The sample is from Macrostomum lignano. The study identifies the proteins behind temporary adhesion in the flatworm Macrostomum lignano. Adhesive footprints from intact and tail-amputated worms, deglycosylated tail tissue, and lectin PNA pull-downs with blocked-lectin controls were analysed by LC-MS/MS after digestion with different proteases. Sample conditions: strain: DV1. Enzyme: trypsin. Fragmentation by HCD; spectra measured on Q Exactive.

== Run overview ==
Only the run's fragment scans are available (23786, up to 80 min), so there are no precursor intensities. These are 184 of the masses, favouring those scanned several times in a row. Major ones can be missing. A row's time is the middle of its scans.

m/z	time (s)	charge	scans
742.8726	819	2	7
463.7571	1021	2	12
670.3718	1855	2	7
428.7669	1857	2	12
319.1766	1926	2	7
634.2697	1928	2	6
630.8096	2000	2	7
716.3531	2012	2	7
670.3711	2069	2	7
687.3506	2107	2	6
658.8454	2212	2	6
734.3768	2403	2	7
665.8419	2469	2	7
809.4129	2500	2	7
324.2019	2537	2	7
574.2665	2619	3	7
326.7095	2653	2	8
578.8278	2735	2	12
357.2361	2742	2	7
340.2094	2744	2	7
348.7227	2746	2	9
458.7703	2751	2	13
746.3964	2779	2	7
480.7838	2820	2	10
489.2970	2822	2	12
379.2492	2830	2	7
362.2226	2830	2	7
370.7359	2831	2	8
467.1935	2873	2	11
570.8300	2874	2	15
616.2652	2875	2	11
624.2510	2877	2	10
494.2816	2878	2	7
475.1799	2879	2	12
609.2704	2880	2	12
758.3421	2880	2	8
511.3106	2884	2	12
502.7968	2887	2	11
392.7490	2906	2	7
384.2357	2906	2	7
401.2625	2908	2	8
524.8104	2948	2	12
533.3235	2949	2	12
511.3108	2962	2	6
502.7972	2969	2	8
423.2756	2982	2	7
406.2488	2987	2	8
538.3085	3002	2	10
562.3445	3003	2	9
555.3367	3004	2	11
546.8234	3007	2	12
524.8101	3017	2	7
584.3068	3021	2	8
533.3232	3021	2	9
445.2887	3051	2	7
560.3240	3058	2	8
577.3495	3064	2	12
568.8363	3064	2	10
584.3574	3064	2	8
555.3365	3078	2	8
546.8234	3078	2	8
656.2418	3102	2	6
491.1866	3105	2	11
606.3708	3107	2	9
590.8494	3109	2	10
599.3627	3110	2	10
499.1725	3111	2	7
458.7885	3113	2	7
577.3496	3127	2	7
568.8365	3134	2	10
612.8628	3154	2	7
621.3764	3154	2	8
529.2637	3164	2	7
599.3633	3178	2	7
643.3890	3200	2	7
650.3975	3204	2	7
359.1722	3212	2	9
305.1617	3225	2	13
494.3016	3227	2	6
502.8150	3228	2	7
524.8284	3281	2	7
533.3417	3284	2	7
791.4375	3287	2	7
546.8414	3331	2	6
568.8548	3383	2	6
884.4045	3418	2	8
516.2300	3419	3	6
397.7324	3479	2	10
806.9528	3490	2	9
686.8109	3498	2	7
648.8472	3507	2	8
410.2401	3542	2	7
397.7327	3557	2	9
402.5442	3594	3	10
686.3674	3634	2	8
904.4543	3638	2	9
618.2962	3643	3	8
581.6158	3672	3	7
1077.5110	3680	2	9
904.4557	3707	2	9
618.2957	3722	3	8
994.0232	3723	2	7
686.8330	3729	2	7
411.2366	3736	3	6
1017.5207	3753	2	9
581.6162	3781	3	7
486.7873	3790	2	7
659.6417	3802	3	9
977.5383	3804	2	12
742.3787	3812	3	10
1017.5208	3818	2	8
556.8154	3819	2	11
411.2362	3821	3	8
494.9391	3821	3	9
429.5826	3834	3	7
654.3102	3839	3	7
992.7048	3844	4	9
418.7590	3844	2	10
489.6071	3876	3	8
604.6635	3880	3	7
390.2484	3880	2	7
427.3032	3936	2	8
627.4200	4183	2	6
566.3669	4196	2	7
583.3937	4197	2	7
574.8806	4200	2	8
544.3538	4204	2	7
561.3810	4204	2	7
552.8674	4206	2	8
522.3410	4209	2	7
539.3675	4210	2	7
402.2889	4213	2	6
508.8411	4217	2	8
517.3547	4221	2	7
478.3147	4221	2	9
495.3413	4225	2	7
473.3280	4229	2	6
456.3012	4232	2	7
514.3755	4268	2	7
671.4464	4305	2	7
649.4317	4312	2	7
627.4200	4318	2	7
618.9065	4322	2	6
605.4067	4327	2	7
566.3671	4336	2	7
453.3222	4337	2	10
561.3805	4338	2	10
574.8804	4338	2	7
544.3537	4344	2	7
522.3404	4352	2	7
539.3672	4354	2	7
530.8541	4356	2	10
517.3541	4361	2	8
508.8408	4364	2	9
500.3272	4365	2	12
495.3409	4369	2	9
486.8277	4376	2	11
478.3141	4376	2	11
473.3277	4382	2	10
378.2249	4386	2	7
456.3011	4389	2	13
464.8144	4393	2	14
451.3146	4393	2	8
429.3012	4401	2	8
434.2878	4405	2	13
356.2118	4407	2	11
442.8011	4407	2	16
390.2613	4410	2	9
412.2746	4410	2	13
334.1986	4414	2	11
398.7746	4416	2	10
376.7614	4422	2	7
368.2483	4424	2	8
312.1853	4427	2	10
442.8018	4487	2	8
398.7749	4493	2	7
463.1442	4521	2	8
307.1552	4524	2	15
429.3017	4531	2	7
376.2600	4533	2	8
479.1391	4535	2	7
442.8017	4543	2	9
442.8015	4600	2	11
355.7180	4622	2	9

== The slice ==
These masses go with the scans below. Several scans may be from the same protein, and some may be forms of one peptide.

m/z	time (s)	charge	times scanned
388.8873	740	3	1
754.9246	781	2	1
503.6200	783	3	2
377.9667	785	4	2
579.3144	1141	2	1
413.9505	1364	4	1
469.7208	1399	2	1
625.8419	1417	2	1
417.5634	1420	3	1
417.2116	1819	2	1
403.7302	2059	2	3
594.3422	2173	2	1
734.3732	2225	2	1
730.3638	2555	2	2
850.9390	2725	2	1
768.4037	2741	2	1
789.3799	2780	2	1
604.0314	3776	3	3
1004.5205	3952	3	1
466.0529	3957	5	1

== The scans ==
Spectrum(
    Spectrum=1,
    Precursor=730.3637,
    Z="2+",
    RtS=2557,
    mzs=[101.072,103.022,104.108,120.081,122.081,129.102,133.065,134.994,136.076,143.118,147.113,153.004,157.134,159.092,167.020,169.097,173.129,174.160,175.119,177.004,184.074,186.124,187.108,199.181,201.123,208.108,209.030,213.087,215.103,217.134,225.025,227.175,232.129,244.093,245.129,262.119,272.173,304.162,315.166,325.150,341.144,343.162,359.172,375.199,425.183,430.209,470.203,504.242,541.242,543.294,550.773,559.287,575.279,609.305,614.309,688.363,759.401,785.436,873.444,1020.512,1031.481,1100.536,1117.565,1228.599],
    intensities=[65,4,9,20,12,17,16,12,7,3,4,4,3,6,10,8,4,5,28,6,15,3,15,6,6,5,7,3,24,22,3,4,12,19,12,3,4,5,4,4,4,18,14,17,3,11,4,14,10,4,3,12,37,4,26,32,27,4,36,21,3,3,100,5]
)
Peak labels:
y1 175.12
y2 304.16
y3 375.20
y4 504.24
y5 575.28
y6 688.36
y7 759.40
y8 873.44
y9 1020.51
y10 1117.57
y10²⁺ 559.29
b2 215.10
b3 343.16
y10-NH3 1100.54
y10-NH3²⁺ 550.77
y11-NH3 1228.60
y11-H2O²⁺ 614.31
b3-H2O 325.15
a2 187.11
a3 315.17
internal-PF-CO 217.13
internal-DQ 244.09
internal-PF 245.13
internal-FN 262.12
internal-DQP 341.14
internal-PFN 359.17
internal-PFNA 430.21
internal-PFNAL 543.29
immonium Q 101.07
immonium F 120.08
Best candidate: VDQPFNALAEAER (0.99)
From: Annexin (A0A1I8JGD2)

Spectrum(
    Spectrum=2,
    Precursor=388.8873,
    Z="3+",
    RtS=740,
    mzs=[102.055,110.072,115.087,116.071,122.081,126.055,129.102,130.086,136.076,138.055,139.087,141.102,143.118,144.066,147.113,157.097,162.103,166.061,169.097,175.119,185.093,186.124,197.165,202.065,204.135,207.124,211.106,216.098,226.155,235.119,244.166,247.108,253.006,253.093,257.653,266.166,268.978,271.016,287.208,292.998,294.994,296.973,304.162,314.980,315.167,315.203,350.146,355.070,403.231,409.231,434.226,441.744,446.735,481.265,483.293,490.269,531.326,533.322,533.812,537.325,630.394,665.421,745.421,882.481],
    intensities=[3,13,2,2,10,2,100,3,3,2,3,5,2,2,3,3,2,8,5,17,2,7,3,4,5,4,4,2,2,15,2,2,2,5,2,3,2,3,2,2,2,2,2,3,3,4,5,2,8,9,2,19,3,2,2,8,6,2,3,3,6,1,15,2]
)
Peak labels:
y1 175.12
y2 304.16
y3 403.23
y4 531.33
y4²⁺ 266.17
y5 630.39
y6 745.42
y7 882.48
y7²⁺ 441.74
y8²⁺ 490.27
b2 186.12
y4-NH3²⁺ 257.65
y8-H2O²⁺ 481.27
b2-NH3 169.10
internal-PHD 350.15
immonium E 102.06
immonium H 110.07
Best candidate: GKPHDVKVER (0.99)
From: Lipocalin/cytosolic fatty-acid binding domain-containing protein (BOX15_Mlig017171g2, A0A267GGW0)

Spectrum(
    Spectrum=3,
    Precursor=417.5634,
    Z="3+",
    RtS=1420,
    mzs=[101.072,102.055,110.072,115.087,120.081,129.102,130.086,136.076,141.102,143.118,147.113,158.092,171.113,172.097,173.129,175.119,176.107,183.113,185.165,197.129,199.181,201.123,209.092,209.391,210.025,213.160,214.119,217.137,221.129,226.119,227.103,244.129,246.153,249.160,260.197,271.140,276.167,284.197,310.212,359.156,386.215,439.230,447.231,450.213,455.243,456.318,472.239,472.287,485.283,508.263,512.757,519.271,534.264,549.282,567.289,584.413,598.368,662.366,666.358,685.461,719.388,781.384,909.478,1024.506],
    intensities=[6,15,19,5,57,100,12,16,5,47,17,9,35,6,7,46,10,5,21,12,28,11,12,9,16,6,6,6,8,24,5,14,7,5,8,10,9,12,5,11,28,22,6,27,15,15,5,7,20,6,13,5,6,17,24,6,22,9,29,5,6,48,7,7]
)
Peak labels:
y1 175.12
y2 276.17
y3 439.23
y4 567.29
y5 666.36
y6 781.38
y7 909.48
y7²⁺ 455.24
y8 1024.51
y8²⁺ 512.76
y1-NH3 158.09
y4-H2O 549.28
a2 199.18
internal-DKD 359.16
internal-IDKD 472.24
immonium Q 101.07
immonium Y 136.08
Best candidate: IIDKDVQYTR (0.99)
From: Lipocalin/cytosolic fatty-acid binding domain-containing protein (BOX15_Mlig017171g2, A0A267GGW0)

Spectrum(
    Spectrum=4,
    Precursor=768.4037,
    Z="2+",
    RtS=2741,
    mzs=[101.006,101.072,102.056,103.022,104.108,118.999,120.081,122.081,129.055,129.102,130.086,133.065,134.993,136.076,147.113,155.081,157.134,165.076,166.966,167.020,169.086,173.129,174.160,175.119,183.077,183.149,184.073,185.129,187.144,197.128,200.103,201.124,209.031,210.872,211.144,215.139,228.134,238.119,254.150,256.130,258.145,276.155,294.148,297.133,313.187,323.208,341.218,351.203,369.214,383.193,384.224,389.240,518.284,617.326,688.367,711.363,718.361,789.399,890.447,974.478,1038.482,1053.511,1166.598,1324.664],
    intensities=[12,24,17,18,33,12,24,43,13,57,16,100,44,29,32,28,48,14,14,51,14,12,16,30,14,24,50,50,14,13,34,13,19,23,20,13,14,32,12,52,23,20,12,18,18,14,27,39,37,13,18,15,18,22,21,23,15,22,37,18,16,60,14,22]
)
Peak labels: no ion series assigned
Best candidate: no confident match

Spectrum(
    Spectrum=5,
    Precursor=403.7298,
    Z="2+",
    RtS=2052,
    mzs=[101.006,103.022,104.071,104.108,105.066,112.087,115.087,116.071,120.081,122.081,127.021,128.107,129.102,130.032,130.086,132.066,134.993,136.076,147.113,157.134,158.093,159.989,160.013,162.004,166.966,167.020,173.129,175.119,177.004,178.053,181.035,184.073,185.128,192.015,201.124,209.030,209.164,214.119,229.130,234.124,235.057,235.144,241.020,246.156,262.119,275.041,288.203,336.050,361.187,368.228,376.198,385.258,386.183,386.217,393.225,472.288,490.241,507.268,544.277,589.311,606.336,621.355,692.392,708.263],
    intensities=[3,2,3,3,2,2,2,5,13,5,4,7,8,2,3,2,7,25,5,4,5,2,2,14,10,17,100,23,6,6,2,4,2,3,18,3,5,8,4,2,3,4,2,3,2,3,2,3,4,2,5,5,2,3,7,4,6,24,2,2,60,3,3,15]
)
Peak labels:
y1 175.12
y2 246.16
y3 393.23
y4 507.27
y5 606.34
b2 201.12
y1-NH3 158.09
y2-NH3 229.13
y3-NH3 376.20
y4-NH3 490.24
y5-NH3 589.31
b5-NH3 544.28
a2 173.13
internal-VN 214.12
internal-NF-CO 234.12
internal-NF 262.12
internal-VNF 361.19
immonium R-NH3 112.09
immonium F 120.08
Best candidate: SIVNFAR (0.90)
From: Carboxylesterase type B domain-containing protein (BOX15_Mlig018316g3, A0A267G2Z9)

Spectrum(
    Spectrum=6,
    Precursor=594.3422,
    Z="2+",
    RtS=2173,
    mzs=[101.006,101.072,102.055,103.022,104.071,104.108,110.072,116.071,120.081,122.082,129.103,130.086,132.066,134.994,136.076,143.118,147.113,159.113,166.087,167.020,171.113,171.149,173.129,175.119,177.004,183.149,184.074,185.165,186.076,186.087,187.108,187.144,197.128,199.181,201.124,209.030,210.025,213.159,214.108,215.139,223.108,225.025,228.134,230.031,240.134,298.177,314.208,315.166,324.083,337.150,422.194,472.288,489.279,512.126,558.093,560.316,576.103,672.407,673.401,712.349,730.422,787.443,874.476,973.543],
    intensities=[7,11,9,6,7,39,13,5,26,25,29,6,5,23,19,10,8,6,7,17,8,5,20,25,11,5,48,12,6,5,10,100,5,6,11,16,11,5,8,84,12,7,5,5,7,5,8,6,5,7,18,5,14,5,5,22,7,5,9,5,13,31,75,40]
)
Peak labels:
y1 175.12
y5 489.28
y6 560.32
y7 673.40
y8 730.42
y9 787.44
y10 874.48
y11 973.54
b2 215.14
b3 314.21
b2-H2O 197.13
a2 187.14
internal-GL-CO 143.12
internal-VS-CO 159.11
internal-GL 171.11
internal-LV-CO 185.17
internal-VS 187.11
internal-LV 213.16
internal-GGL 228.13
internal-SGGL 315.17
Best candidate: TLVSGGLAGAVSR (0.99)
From: EF-hand domain-containing protein (BOX15_Mlig010518g1, A0A267G2A9)

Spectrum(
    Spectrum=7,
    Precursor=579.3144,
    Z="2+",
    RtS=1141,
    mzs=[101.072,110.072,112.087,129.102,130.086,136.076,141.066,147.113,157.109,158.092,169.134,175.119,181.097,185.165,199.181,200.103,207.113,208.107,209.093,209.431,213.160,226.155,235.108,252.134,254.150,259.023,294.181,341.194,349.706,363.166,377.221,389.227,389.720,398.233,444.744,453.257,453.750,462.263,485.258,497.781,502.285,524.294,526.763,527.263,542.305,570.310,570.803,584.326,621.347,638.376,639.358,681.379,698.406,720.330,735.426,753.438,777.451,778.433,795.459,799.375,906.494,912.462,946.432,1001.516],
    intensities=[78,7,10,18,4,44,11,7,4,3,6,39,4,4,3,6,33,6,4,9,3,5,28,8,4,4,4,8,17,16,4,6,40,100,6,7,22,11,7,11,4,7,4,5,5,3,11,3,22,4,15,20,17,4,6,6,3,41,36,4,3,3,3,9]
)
Peak labels:
y1 175.12
y4 502.29
y6 698.41
y6²⁺ 349.71
y7 795.46
y7²⁺ 398.23
y8²⁺ 462.26
y9²⁺ 497.78
b2 235.11
b3 363.17
y1-H2O 157.11
y1-NH3 158.09
y4-NH3 485.26
y5-NH3 584.33
y6-NH3 681.38
y6-NH3²⁺ 341.19
y7-NH3 778.43
y7-NH3²⁺ 389.72
y8-NH3 906.49
y8-NH3²⁺ 453.75
a2 207.11
prec-H2O²⁺ 570.31
prec-NH3²⁺ 570.80
internal-AQ 200.10
internal-PVG 254.15
internal-PPV 294.18
internal-PVGNR 524.29
internal-PPVGNR 621.35
immonium Q 101.07
immonium R-NH3 112.09
immonium Y 136.08
Best candidate: YAQPPVGNRR (0.99)
From: Carboxylesterase type B domain-containing protein (BOX15_Mlig018316g3, A0A267G2Z9)

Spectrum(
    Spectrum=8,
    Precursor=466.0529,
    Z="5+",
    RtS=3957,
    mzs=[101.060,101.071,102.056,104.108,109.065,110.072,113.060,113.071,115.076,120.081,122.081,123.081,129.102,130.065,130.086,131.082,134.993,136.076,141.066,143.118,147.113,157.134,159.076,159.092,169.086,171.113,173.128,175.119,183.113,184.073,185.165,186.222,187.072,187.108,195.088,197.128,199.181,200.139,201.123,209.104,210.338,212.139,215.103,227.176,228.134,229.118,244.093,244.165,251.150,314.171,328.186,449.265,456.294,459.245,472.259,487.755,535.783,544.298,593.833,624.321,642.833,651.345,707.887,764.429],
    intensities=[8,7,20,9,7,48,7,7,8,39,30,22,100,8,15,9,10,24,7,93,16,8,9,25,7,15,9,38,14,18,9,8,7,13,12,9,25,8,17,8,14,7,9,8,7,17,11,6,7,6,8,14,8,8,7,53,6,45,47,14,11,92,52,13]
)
Peak labels:
y1 175.12
y5 624.32
y7²⁺ 459.25
y8²⁺ 487.76
y9²⁺ 544.30
y10²⁺ 593.83
y11²⁺ 651.35
y12²⁺ 707.89
y12³⁺ 472.26
y13²⁺ 764.43
b2 171.11
b3 228.13
y9-NH3²⁺ 535.78
y11-NH3²⁺ 642.83
a2 143.12
a3 200.14
internal-GT-CO 131.08
internal-GT-H2O 141.07
internal-GT 159.08
internal-DV-CO 187.11
internal-GH 195.09
internal-LI-CO 199.18
internal-ID-CO 201.12
internal-DV 215.10
internal-LI 227.18
internal-ID 229.12
internal-NE 244.09
internal-IDV 328.19
immonium Q 101.07
immonium E 102.06
immonium H 110.07
Best candidate: GIGTNENLIIDVLGHRPSHQR (0.99)
From: Annexin (A0A1I8JGD2)

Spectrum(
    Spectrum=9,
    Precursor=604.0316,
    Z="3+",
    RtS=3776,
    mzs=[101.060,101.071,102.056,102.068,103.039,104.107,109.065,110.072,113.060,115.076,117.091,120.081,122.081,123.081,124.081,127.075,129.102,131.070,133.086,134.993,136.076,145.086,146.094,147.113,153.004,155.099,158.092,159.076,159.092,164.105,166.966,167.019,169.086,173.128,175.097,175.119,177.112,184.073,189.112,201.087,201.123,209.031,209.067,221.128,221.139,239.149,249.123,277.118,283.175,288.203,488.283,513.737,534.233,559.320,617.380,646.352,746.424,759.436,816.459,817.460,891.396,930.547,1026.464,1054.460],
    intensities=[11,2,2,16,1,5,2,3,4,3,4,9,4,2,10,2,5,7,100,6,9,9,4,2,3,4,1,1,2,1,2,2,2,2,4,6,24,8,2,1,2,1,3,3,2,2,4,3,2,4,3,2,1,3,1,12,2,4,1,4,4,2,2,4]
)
Peak labels: no ion series assigned
Best candidate: unidentified
A peptide near this m/z would explain some peaks: TFDREGQGYISAAELR, 3+, precursor 604.97. Ions: y1 175.12, b2 249.12, y2 288.20, y4 488.28, y5 559.32, y6 646.35, y7 759.44, b8 891.40, b9 1054.46

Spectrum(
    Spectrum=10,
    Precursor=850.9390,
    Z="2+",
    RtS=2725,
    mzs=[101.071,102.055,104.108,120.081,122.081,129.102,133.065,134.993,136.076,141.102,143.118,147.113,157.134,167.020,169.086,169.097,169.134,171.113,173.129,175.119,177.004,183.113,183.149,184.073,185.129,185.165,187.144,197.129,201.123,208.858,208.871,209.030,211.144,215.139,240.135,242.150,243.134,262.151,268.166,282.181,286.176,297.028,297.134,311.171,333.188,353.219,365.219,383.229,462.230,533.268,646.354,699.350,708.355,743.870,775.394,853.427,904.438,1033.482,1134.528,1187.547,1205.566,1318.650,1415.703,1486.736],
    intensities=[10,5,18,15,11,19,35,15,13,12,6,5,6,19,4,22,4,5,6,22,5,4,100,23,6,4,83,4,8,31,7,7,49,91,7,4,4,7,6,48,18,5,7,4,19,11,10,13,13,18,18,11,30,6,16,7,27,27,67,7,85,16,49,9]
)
Peak labels:
y1 175.12
y2 262.15
y3 333.19
y4 462.23
y5 533.27
y6 646.35
y7 775.39
y8 904.44
y9 1033.48
y10 1134.53
y11 1205.57
y12 1318.65
y13 1415.70
y13²⁺ 708.36
y14 1486.74
y14²⁺ 743.87
b2 215.14
b3 286.18
b4 383.23
y11-H2O 1187.55
y13-H2O²⁺ 699.35
b2-H2O 197.13
b3-H2O 268.17
b4-H2O 365.22
a2 187.14
internal-AP-CO 141.10
internal-LA-CO 157.13
internal-AP 169.10
internal-PI-CO 183.15
internal-LA 185.13
internal-PI 211.14
internal-EL 243.13
internal-LAP 282.18
internal-APIA 353.22
immonium E 102.06
Best candidate: TLAPIATEEELAEASR (0.99)
From: Carn_acyltransf domain-containing protein (A0A1I8I752)

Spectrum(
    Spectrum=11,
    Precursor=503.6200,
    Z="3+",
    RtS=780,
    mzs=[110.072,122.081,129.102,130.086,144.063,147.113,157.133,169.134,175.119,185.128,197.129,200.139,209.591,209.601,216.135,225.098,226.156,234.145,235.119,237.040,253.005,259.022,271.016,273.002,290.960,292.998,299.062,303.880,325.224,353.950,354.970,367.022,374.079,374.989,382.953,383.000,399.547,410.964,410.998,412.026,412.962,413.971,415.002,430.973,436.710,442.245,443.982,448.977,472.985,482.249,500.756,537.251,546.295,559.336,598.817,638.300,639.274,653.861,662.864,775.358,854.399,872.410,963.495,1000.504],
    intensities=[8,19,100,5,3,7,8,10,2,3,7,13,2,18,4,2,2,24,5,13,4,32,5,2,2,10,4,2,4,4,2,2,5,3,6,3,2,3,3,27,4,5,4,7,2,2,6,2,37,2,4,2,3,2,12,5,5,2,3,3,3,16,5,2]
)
Peak labels:
y1 147.11
y2 234.15
y5 537.25
y6 638.30
y7 775.36
y8 872.41
y8²⁺ 436.71
y9 1000.50
y9²⁺ 500.76
y11²⁺ 598.82
y11³⁺ 399.55
y12²⁺ 662.86
y12³⁺ 442.25
b2 185.13
y1-H2O 129.10
y1-NH3 130.09
y2-H2O 216.14
y4-H2O²⁺ 209.60
y8-H2O 854.40
y12-H2O²⁺ 653.86
b4-NH3²⁺ 197.13
a2 157.13
internal-KPV 325.22
internal-PVKPH 559.34
internal-PHTTSD 639.27
immonium H 110.07
Best candidate: LAKPVKPHTTSDSK (0.99)
From: Carboxylesterase type B domain-containing protein (BOX15_Mlig018316g3, A0A267G2Z9)

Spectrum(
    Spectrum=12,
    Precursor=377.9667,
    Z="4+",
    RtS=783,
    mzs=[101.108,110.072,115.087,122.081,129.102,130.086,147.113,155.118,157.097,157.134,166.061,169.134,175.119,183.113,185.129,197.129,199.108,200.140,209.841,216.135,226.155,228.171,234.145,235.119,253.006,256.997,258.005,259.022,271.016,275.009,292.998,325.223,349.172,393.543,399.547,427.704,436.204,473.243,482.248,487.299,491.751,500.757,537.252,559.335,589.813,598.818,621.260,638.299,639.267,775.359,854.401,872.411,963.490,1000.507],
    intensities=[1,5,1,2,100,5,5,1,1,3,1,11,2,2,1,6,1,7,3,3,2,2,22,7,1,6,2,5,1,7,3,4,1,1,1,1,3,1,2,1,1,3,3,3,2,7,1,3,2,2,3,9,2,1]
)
Same neutral mass as scan 11, in a different charge state and at about the same time. Recurring here: scan 11's y5, y6, y7, y8, y9, y9²⁺, y11²⁺ and y11³⁺.
Peak labels:
y1 147.11
y2 234.15
y3 349.17
y4 436.20
y5 537.25
y6 638.30
y7 775.36
y8 872.41
y9 1000.51
y9²⁺ 500.76
y11²⁺ 598.82
y11³⁺ 399.55
b2 185.13
y1-H2O 129.10
y1-NH3 130.09
y2-H2O 216.14
y8-H2O 854.40
y8-H2O²⁺ 427.70
y9-H2O²⁺ 491.75
y11-H2O²⁺ 589.81
b4-NH3²⁺ 197.13
a2 157.13
internal-KPV 325.22
internal-PVKPH 559.34
immonium K 101.11
immonium H 110.07
Best candidate: LAKPVKPHTTSDSK (0.99)
From: Carboxylesterase type B domain-containing protein (BOX15_Mlig018316g3, A0A267G2Z9)

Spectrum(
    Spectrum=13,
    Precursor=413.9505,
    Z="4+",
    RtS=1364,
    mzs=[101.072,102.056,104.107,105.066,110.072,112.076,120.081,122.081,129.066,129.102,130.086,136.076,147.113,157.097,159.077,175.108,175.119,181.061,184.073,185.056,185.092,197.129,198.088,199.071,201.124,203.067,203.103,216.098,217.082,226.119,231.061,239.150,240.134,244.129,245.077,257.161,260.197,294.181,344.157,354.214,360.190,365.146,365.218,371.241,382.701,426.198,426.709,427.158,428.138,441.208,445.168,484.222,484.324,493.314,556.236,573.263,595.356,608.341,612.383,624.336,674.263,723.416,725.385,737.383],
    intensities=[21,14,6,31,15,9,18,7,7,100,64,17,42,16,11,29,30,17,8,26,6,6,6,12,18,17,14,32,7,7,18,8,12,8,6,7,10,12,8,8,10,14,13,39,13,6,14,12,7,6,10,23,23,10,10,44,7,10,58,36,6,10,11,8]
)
Peak labels:
y1 147.11
y2 294.18
y3 365.22
y4 493.31
y5 608.34
y6 737.38
y7²⁺ 426.71
y8²⁺ 484.22
b2 257.16
b5 573.26
y1-H2O 129.10
y1-NH3 130.09
y6-H2O²⁺ 360.19
b2-H2O 239.15
b2-NH3 240.13
b2-H2O²⁺ 120.08
b4-NH3 441.21
b5-NH3 556.24
internal-QSND 445.17
immonium Q 101.07
immonium E 102.06
Best candidate: KQSNDIDDEDKAFK (0.99)
From: Translation machinery-associated protein 7 homolog (BOX15_Mlig000409g6, A0A267F9Y9)

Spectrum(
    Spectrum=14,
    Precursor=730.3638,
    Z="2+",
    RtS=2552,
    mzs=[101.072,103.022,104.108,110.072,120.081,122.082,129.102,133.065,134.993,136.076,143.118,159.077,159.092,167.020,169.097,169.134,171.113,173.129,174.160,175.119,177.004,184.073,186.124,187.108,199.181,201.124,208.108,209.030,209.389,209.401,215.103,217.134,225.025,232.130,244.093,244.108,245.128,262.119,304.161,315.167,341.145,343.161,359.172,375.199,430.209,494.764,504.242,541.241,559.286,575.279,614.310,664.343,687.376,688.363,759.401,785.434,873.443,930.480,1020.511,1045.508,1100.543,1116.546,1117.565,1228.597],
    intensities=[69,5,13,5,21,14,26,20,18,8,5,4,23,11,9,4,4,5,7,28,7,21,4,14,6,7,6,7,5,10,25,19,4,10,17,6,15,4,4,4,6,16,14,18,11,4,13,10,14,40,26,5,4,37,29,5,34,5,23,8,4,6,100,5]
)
Same precursor as scan 1 and at about the same time. Recurring here: that scan's y4, y5, y6, y7, y8, y9, y10 and y10²⁺.
Peak labels:
y1 175.12
y2 304.16
y3 375.20
y4 504.24
y5 575.28
y6 688.36
y7 759.40
y8 873.44
y9 1020.51
y10 1117.57
y10²⁺ 559.29
b2 215.10
b3 343.16
y10-NH3 1100.54
y11-NH3 1228.60
y11-H2O²⁺ 614.31
a2 187.11
a3 315.17
internal-PF-CO 217.13
internal-DQ 244.09
internal-PF 245.13
internal-FN 262.12
internal-DQP 341.15
internal-PFN 359.17
internal-PFNA 430.21
immonium Q 101.07
immonium F 120.08
Best candidate: VDQPFNALAEAER (0.99)
From: Annexin (A0A1I8JGD2)

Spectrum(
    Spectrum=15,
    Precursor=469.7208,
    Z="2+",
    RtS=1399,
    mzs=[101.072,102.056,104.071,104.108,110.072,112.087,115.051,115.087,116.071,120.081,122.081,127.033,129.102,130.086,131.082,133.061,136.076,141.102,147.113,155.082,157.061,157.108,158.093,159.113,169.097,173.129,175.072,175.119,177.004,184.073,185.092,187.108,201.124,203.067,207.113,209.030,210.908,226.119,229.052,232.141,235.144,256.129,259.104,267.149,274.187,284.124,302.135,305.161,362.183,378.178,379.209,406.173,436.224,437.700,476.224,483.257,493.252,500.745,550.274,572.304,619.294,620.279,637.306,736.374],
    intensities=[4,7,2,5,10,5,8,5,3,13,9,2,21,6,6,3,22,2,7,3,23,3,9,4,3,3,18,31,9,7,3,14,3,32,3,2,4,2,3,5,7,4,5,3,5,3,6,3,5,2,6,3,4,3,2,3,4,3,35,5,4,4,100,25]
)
Peak labels:
y1 175.12
y2 232.14
y3 379.21
y4 493.25
y5 550.27
y6 637.31
y7 736.37
b2 203.07
b3 302.14
y1-H2O 157.11
y1-NH3 158.09
y3-NH3 362.18
y4-NH3 476.22
y6-H2O 619.29
y6-NH3 620.28
b3-H2O 284.12
a2 175.07
internal-VS-CO 159.11
internal-VS-H2O 169.10
internal-VS 187.11
internal-SGN 259.10
internal-SGNF 406.17
immonium R-NH3 112.09
immonium F 120.08
Best candidate: SDVSGNFGR (0.99)
From: Annexin (A0A1I8JGD2)

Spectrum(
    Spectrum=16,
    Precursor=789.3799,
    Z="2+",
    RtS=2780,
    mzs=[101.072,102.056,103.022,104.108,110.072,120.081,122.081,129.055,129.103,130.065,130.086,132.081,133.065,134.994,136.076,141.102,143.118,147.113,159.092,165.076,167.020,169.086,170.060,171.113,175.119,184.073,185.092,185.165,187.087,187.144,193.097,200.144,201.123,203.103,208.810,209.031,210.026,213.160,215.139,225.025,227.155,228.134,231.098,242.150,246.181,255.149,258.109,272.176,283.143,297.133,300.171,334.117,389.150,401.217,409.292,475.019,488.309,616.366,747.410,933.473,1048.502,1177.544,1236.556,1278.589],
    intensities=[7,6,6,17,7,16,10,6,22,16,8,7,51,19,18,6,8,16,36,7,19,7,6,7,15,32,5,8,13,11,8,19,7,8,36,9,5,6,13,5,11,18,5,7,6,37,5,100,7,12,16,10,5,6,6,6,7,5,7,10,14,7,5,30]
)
Peak labels:
y1 147.11
y2 246.18
y4 488.31
y5 616.37
y6 747.41
y8 933.47
y9 1048.50
y10 1177.54
y11 1278.59
b2 300.17
b3 401.22
y1-H2O 129.10
y1-NH3 130.09
a2 272.18
internal-EMQ 389.15
immonium Q 101.07
immonium E 102.06
immonium W 159.09
Best candidate: WITEDGEMQELVK (0.99)
From: Lipocalin/cytosolic fatty-acid binding domain-containing protein (BOX15_Mlig017171g2, A0A267GGW0)

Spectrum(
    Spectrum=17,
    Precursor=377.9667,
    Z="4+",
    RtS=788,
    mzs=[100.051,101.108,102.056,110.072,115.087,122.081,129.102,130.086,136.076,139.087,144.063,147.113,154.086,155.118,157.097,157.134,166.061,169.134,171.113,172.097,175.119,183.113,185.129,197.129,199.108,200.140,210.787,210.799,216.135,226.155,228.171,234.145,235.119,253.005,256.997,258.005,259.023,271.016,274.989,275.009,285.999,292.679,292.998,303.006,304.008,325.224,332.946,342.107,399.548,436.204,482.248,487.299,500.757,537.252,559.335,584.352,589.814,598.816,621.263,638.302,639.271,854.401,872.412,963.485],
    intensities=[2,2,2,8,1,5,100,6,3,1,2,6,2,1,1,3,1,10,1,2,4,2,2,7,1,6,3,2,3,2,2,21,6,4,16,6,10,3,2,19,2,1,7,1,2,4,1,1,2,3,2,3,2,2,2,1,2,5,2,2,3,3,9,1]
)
Same precursor as scan 12 and at about the same time. Shared peaks include scan 12's y2, y4, y5, y6, y8, y9²⁺, y11²⁺ and y11³⁺.
Peak labels:
y1 147.11
y2 234.15
y4 436.20
y5 537.25
y6 638.30
y8 872.41
y9²⁺ 500.76
y11²⁺ 598.82
y11³⁺ 399.55
b2 185.13
y1-H2O 129.10
y1-NH3 130.09
y2-H2O 216.14
y8-H2O 854.40
y11-H2O²⁺ 589.81
b4-NH3²⁺ 197.13
a2 157.13
internal-KPV 325.22
internal-PVKPH 559.34
internal-PHTTSD 639.27
immonium K 101.11
immonium H 110.07
Best candidate: LAKPVKPHTTSDSK (0.99)
From: Carboxylesterase type B domain-containing protein (BOX15_Mlig018316g3, A0A267G2Z9)

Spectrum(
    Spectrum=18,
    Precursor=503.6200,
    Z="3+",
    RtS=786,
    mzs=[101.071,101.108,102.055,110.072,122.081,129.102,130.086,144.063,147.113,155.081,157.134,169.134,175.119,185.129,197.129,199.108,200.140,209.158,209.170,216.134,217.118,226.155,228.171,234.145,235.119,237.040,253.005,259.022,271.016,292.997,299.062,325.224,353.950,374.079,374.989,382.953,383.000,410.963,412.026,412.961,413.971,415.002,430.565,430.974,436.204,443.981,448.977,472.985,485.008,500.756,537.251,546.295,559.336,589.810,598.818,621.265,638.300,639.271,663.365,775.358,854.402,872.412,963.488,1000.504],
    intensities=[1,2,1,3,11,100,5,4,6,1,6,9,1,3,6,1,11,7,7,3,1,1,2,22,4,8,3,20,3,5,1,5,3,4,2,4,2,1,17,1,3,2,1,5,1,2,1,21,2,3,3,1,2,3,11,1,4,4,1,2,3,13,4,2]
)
The same precursor as scan 11 and at about the same time. Shared peaks include scan 11's y2, y5, y6, y7, y8, y9, y9²⁺ and y11²⁺.
Peak labels:
y1 147.11
y2 234.15
y4 436.20
y5 537.25
y6 638.30
y7 775.36
y8 872.41
y9 1000.50
y9²⁺ 500.76
y11²⁺ 598.82
b2 185.13
y1-H2O 129.10
y1-NH3 130.09
y2-H2O 216.13
y2-NH3 217.12
y8-H2O 854.40
y11-H2O²⁺ 589.81
b4-NH3²⁺ 197.13
a2 157.13
internal-KPV 325.22
internal-PVKPH 559.34
internal-PHTTSD 639.27
immonium K 101.11
immonium H 110.07
Best candidate: LAKPVKPHTTSDSK (0.99)
From: Carboxylesterase type B domain-containing protein (BOX15_Mlig018316g3, A0A267G2Z9)

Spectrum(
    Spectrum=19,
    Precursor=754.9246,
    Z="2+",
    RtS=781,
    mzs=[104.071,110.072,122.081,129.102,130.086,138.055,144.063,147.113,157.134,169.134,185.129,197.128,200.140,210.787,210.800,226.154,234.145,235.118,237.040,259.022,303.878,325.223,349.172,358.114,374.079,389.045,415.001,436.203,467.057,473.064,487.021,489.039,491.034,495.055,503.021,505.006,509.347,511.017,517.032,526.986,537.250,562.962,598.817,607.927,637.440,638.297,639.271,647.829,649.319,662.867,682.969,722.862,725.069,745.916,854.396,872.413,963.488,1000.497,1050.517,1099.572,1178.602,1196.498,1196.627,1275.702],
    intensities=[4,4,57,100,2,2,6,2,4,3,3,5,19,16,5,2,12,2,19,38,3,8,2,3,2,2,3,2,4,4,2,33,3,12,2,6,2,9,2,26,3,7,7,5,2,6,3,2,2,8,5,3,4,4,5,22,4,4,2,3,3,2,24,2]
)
The same neutral mass as scan 12, at another charge and at about the same time. Recurring here: that scan's y2, y3, y4, y5, y6, y8, y9 and y11²⁺.
Peak labels:
y1 147.11
y2 234.15
y3 349.17
y4 436.20
y5 537.25
y6 638.30
y8 872.41
y9 1000.50
y10 1099.57
y11 1196.63
y11²⁺ 598.82
y12²⁺ 662.87
b2 185.13
b5 509.35
b6 637.44
b12 1275.70
y1-H2O 129.10
y1-NH3 130.09
y8-H2O 854.40
a2 157.13
prec-H2O²⁺ 745.92
internal-KPV 325.22
internal-PHTTSD 639.27
immonium H 110.07
Best candidate: LAKPVKPHTTSDSK (0.99)
From: Carboxylesterase type B domain-containing protein (BOX15_Mlig018316g3, A0A267G2Z9)

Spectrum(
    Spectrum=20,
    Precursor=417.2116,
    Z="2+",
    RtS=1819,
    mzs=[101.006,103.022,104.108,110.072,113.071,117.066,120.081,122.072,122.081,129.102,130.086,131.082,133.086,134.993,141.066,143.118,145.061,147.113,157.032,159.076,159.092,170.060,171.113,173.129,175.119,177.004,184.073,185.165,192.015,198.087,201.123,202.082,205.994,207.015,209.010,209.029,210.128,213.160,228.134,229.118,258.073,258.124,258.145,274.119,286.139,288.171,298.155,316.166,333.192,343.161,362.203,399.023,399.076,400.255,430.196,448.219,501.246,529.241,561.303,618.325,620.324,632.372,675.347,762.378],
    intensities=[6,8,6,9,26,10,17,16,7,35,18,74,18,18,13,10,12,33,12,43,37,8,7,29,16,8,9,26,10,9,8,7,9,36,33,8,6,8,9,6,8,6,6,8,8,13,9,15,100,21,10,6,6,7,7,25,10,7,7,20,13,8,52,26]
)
Peak labels:
y1 147.11
y2 333.19
y3 448.22
y4 561.30
y5 618.33
y6 675.35
y7 762.38
b2 159.08
y1-H2O 129.10
y1-NH3 130.09
y2-NH3 316.17
b2-H2O 141.07
b3-H2O 198.09
a2 131.08
internal-SG-CO 117.07
internal-GL-CO 143.12
internal-SG 145.06
internal-GL 171.11
internal-SGG-H2O 184.07
internal-LD-CO 201.12
internal-SGG 202.08
internal-GGL 228.13
internal-LD 229.12
internal-GLD 286.14
internal-GGLD 343.16
immonium W 159.09
Best candidate: ASGGLDWK (0.99)
From: Ornithine aminotransferase (BOX15_Mlig010577g1, A0A267EC70)

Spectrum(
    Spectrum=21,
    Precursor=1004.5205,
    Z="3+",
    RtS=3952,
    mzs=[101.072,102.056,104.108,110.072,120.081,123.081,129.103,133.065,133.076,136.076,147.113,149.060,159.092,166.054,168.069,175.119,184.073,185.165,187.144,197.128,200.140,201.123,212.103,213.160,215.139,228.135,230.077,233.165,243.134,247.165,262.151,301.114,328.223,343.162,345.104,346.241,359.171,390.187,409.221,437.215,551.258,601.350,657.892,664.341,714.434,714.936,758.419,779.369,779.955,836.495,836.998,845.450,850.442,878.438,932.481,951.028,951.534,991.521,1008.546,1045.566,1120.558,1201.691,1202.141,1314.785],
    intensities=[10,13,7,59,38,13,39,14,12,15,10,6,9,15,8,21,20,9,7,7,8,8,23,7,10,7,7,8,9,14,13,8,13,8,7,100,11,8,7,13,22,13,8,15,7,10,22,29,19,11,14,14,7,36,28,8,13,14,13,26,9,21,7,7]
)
Peak labels: no ion series assigned
Best candidate: none found

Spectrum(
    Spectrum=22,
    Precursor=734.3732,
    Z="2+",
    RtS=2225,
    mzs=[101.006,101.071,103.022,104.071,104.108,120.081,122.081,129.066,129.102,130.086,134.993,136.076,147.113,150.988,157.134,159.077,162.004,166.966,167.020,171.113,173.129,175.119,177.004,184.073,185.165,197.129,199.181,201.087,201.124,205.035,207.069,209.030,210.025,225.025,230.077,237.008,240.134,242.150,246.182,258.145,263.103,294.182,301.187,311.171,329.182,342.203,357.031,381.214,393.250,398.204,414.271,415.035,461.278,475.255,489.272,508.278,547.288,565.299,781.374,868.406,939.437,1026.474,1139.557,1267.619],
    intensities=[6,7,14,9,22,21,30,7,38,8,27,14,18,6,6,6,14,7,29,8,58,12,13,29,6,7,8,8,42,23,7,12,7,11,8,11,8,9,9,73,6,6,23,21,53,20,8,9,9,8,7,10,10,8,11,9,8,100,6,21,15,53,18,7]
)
Peak labels:
y1 147.11
y2 294.18
y3 381.21
y5 565.30
y7 781.37
y8 868.41
y9 939.44
y10 1026.47
y11 1139.56
y13 1267.62
b2 201.12
b3 258.15
b4 329.18
y1-H2O 129.10
y1-NH3 130.09
y5-H2O 547.29
b3-H2O 240.13
b4-H2O 311.17
a2 173.13
a4 301.19
internal-GA-CO 101.07
internal-GA 129.07
internal-SA 159.08
internal-LG 171.11
internal-LGA 242.15
immonium F 120.08
Best candidate: SLGAISASTDPSSFK (0.99)
From: Ornithine aminotransferase (BOX15_Mlig010577g1, A0A267EC70)

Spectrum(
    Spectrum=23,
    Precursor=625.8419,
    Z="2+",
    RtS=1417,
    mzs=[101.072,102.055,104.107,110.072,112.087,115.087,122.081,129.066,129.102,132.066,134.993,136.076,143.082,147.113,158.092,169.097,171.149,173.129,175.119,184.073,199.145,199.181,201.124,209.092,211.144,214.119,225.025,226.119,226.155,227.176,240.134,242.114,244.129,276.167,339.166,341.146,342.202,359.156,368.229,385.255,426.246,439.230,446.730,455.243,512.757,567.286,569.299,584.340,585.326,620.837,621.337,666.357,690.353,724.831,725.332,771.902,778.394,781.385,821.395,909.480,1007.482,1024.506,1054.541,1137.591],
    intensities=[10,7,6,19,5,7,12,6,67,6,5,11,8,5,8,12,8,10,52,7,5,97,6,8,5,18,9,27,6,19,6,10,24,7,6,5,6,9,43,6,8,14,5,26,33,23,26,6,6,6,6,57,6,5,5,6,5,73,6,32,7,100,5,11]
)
Same neutral mass as scan 3, at another charge and at about the same time. Recurring here: scan 3's y3, y4, y5, y6, y7, y7²⁺, y8 and y8²⁺.
Peak labels:
y1 175.12
y2 276.17
y3 439.23
y4 567.29
y5 666.36
y6 781.39
y7 909.48
y7²⁺ 455.24
y8 1024.51
y8²⁺ 512.76
y9 1137.59
y9²⁺ 569.30
b2 227.18
b3 342.20
b5 585.33
y1-NH3 158.09
y7-NH3²⁺ 446.73
y8-NH3 1007.48
a2 199.18
internal-DK 244.13
internal-DKD 359.16
immonium Q 101.07
immonium R-NH3 112.09
immonium Y 136.08
Best candidate: IIDKDVQYTR (0.99)
From: Lipocalin/cytosolic fatty-acid binding domain-containing protein (BOX15_Mlig017171g2, A0A267GGW0)

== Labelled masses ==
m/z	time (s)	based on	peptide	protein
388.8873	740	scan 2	GKPHDVKVER	Lipocalin/cytosolic fatty-acid binding domain-containing protein (A0A267GGW0)
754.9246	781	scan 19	LAKPVKPHTTSDSK	Carboxylesterase type B domain-containing protein (A0A267G2Z9)
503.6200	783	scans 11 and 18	LAKPVKPHTTSDSK	Carboxylesterase type B domain-containing protein (A0A267G2Z9)
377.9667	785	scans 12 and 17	LAKPVKPHTTSDSK	Carboxylesterase type B domain-containing protein (A0A267G2Z9)
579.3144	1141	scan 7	YAQPPVGNRR	Carboxylesterase type B domain-containing protein (A0A267G2Z9)
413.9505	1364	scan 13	KQSNDIDDEDKAFK	Translation machinery-associated protein 7 homolog (A0A267F9Y9)
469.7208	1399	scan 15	SDVSGNFGR	Annexin (A0A1I8JGD2)
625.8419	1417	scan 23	IIDKDVQYTR	Lipocalin/cytosolic fatty-acid binding domain-containing protein (A0A267GGW0)
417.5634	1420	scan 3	IIDKDVQYTR	Lipocalin/cytosolic fatty-acid binding domain-containing protein (A0A267GGW0)
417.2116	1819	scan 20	ASGGLDWK	Ornithine aminotransferase (A0A267EC70)
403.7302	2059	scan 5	SIVNFAR	Carboxylesterase type B domain-containing protein (A0A267G2Z9)
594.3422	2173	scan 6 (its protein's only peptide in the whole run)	TLVSGGLAGAVSR	EF-hand domain-containing protein (A0A267G2A9) (rests on one peptide)
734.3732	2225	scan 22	SLGAISASTDPSSFK	Ornithine aminotransferase (A0A267EC70)
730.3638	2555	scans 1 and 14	VDQPFNALAEAER	Annexin (A0A1I8JGD2)
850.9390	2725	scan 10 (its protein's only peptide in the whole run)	TLAPIATEEELAEASR	Carn_acyltransf domain-containing protein (A0A1I8I752) (rests on one peptide)
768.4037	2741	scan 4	not assigned	-
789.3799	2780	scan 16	WITEDGEMQELVK	Lipocalin/cytosolic fatty-acid binding domain-containing protein (A0A267GGW0)
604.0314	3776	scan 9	probably a PEG-type polymer or detergent, one of a series with steps of C2H4O	-
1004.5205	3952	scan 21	not assigned	-
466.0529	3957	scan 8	GIGTNENLIIDVLGHRPSHQR	Annexin (A0A1I8JGD2)

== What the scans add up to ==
- Scans 1, 8, 14 and 15: 3 peptides of Annexin (A0A1I8JGD2). These scans cover residues 6-18, 25-45 and 138-146 of its 314 residues.
- Scans 2, 3, 16 and 23: 3 peptides of Lipocalin/cytosolic fatty-acid binding domain-containing protein (BOX15_Mlig017171g2, A0A267GGW0). These scans cover residues 138-170 of its 175 residues.
- Scans 5, 7, 11, 12, 17, 18 and 19: 3 peptides of Carboxylesterase type B domain-containing protein (BOX15_Mlig018316g3, A0A267G2Z9). These scans cover residues 1779-1802 and 2209-2215 of its 3577 residues.
- Scans 20 and 22: 2 peptides of Ornithine aminotransferase (BOX15_Mlig010577g1, A0A267EC70). These scans cover residues 28-35 and 186-200 of its 444 residues.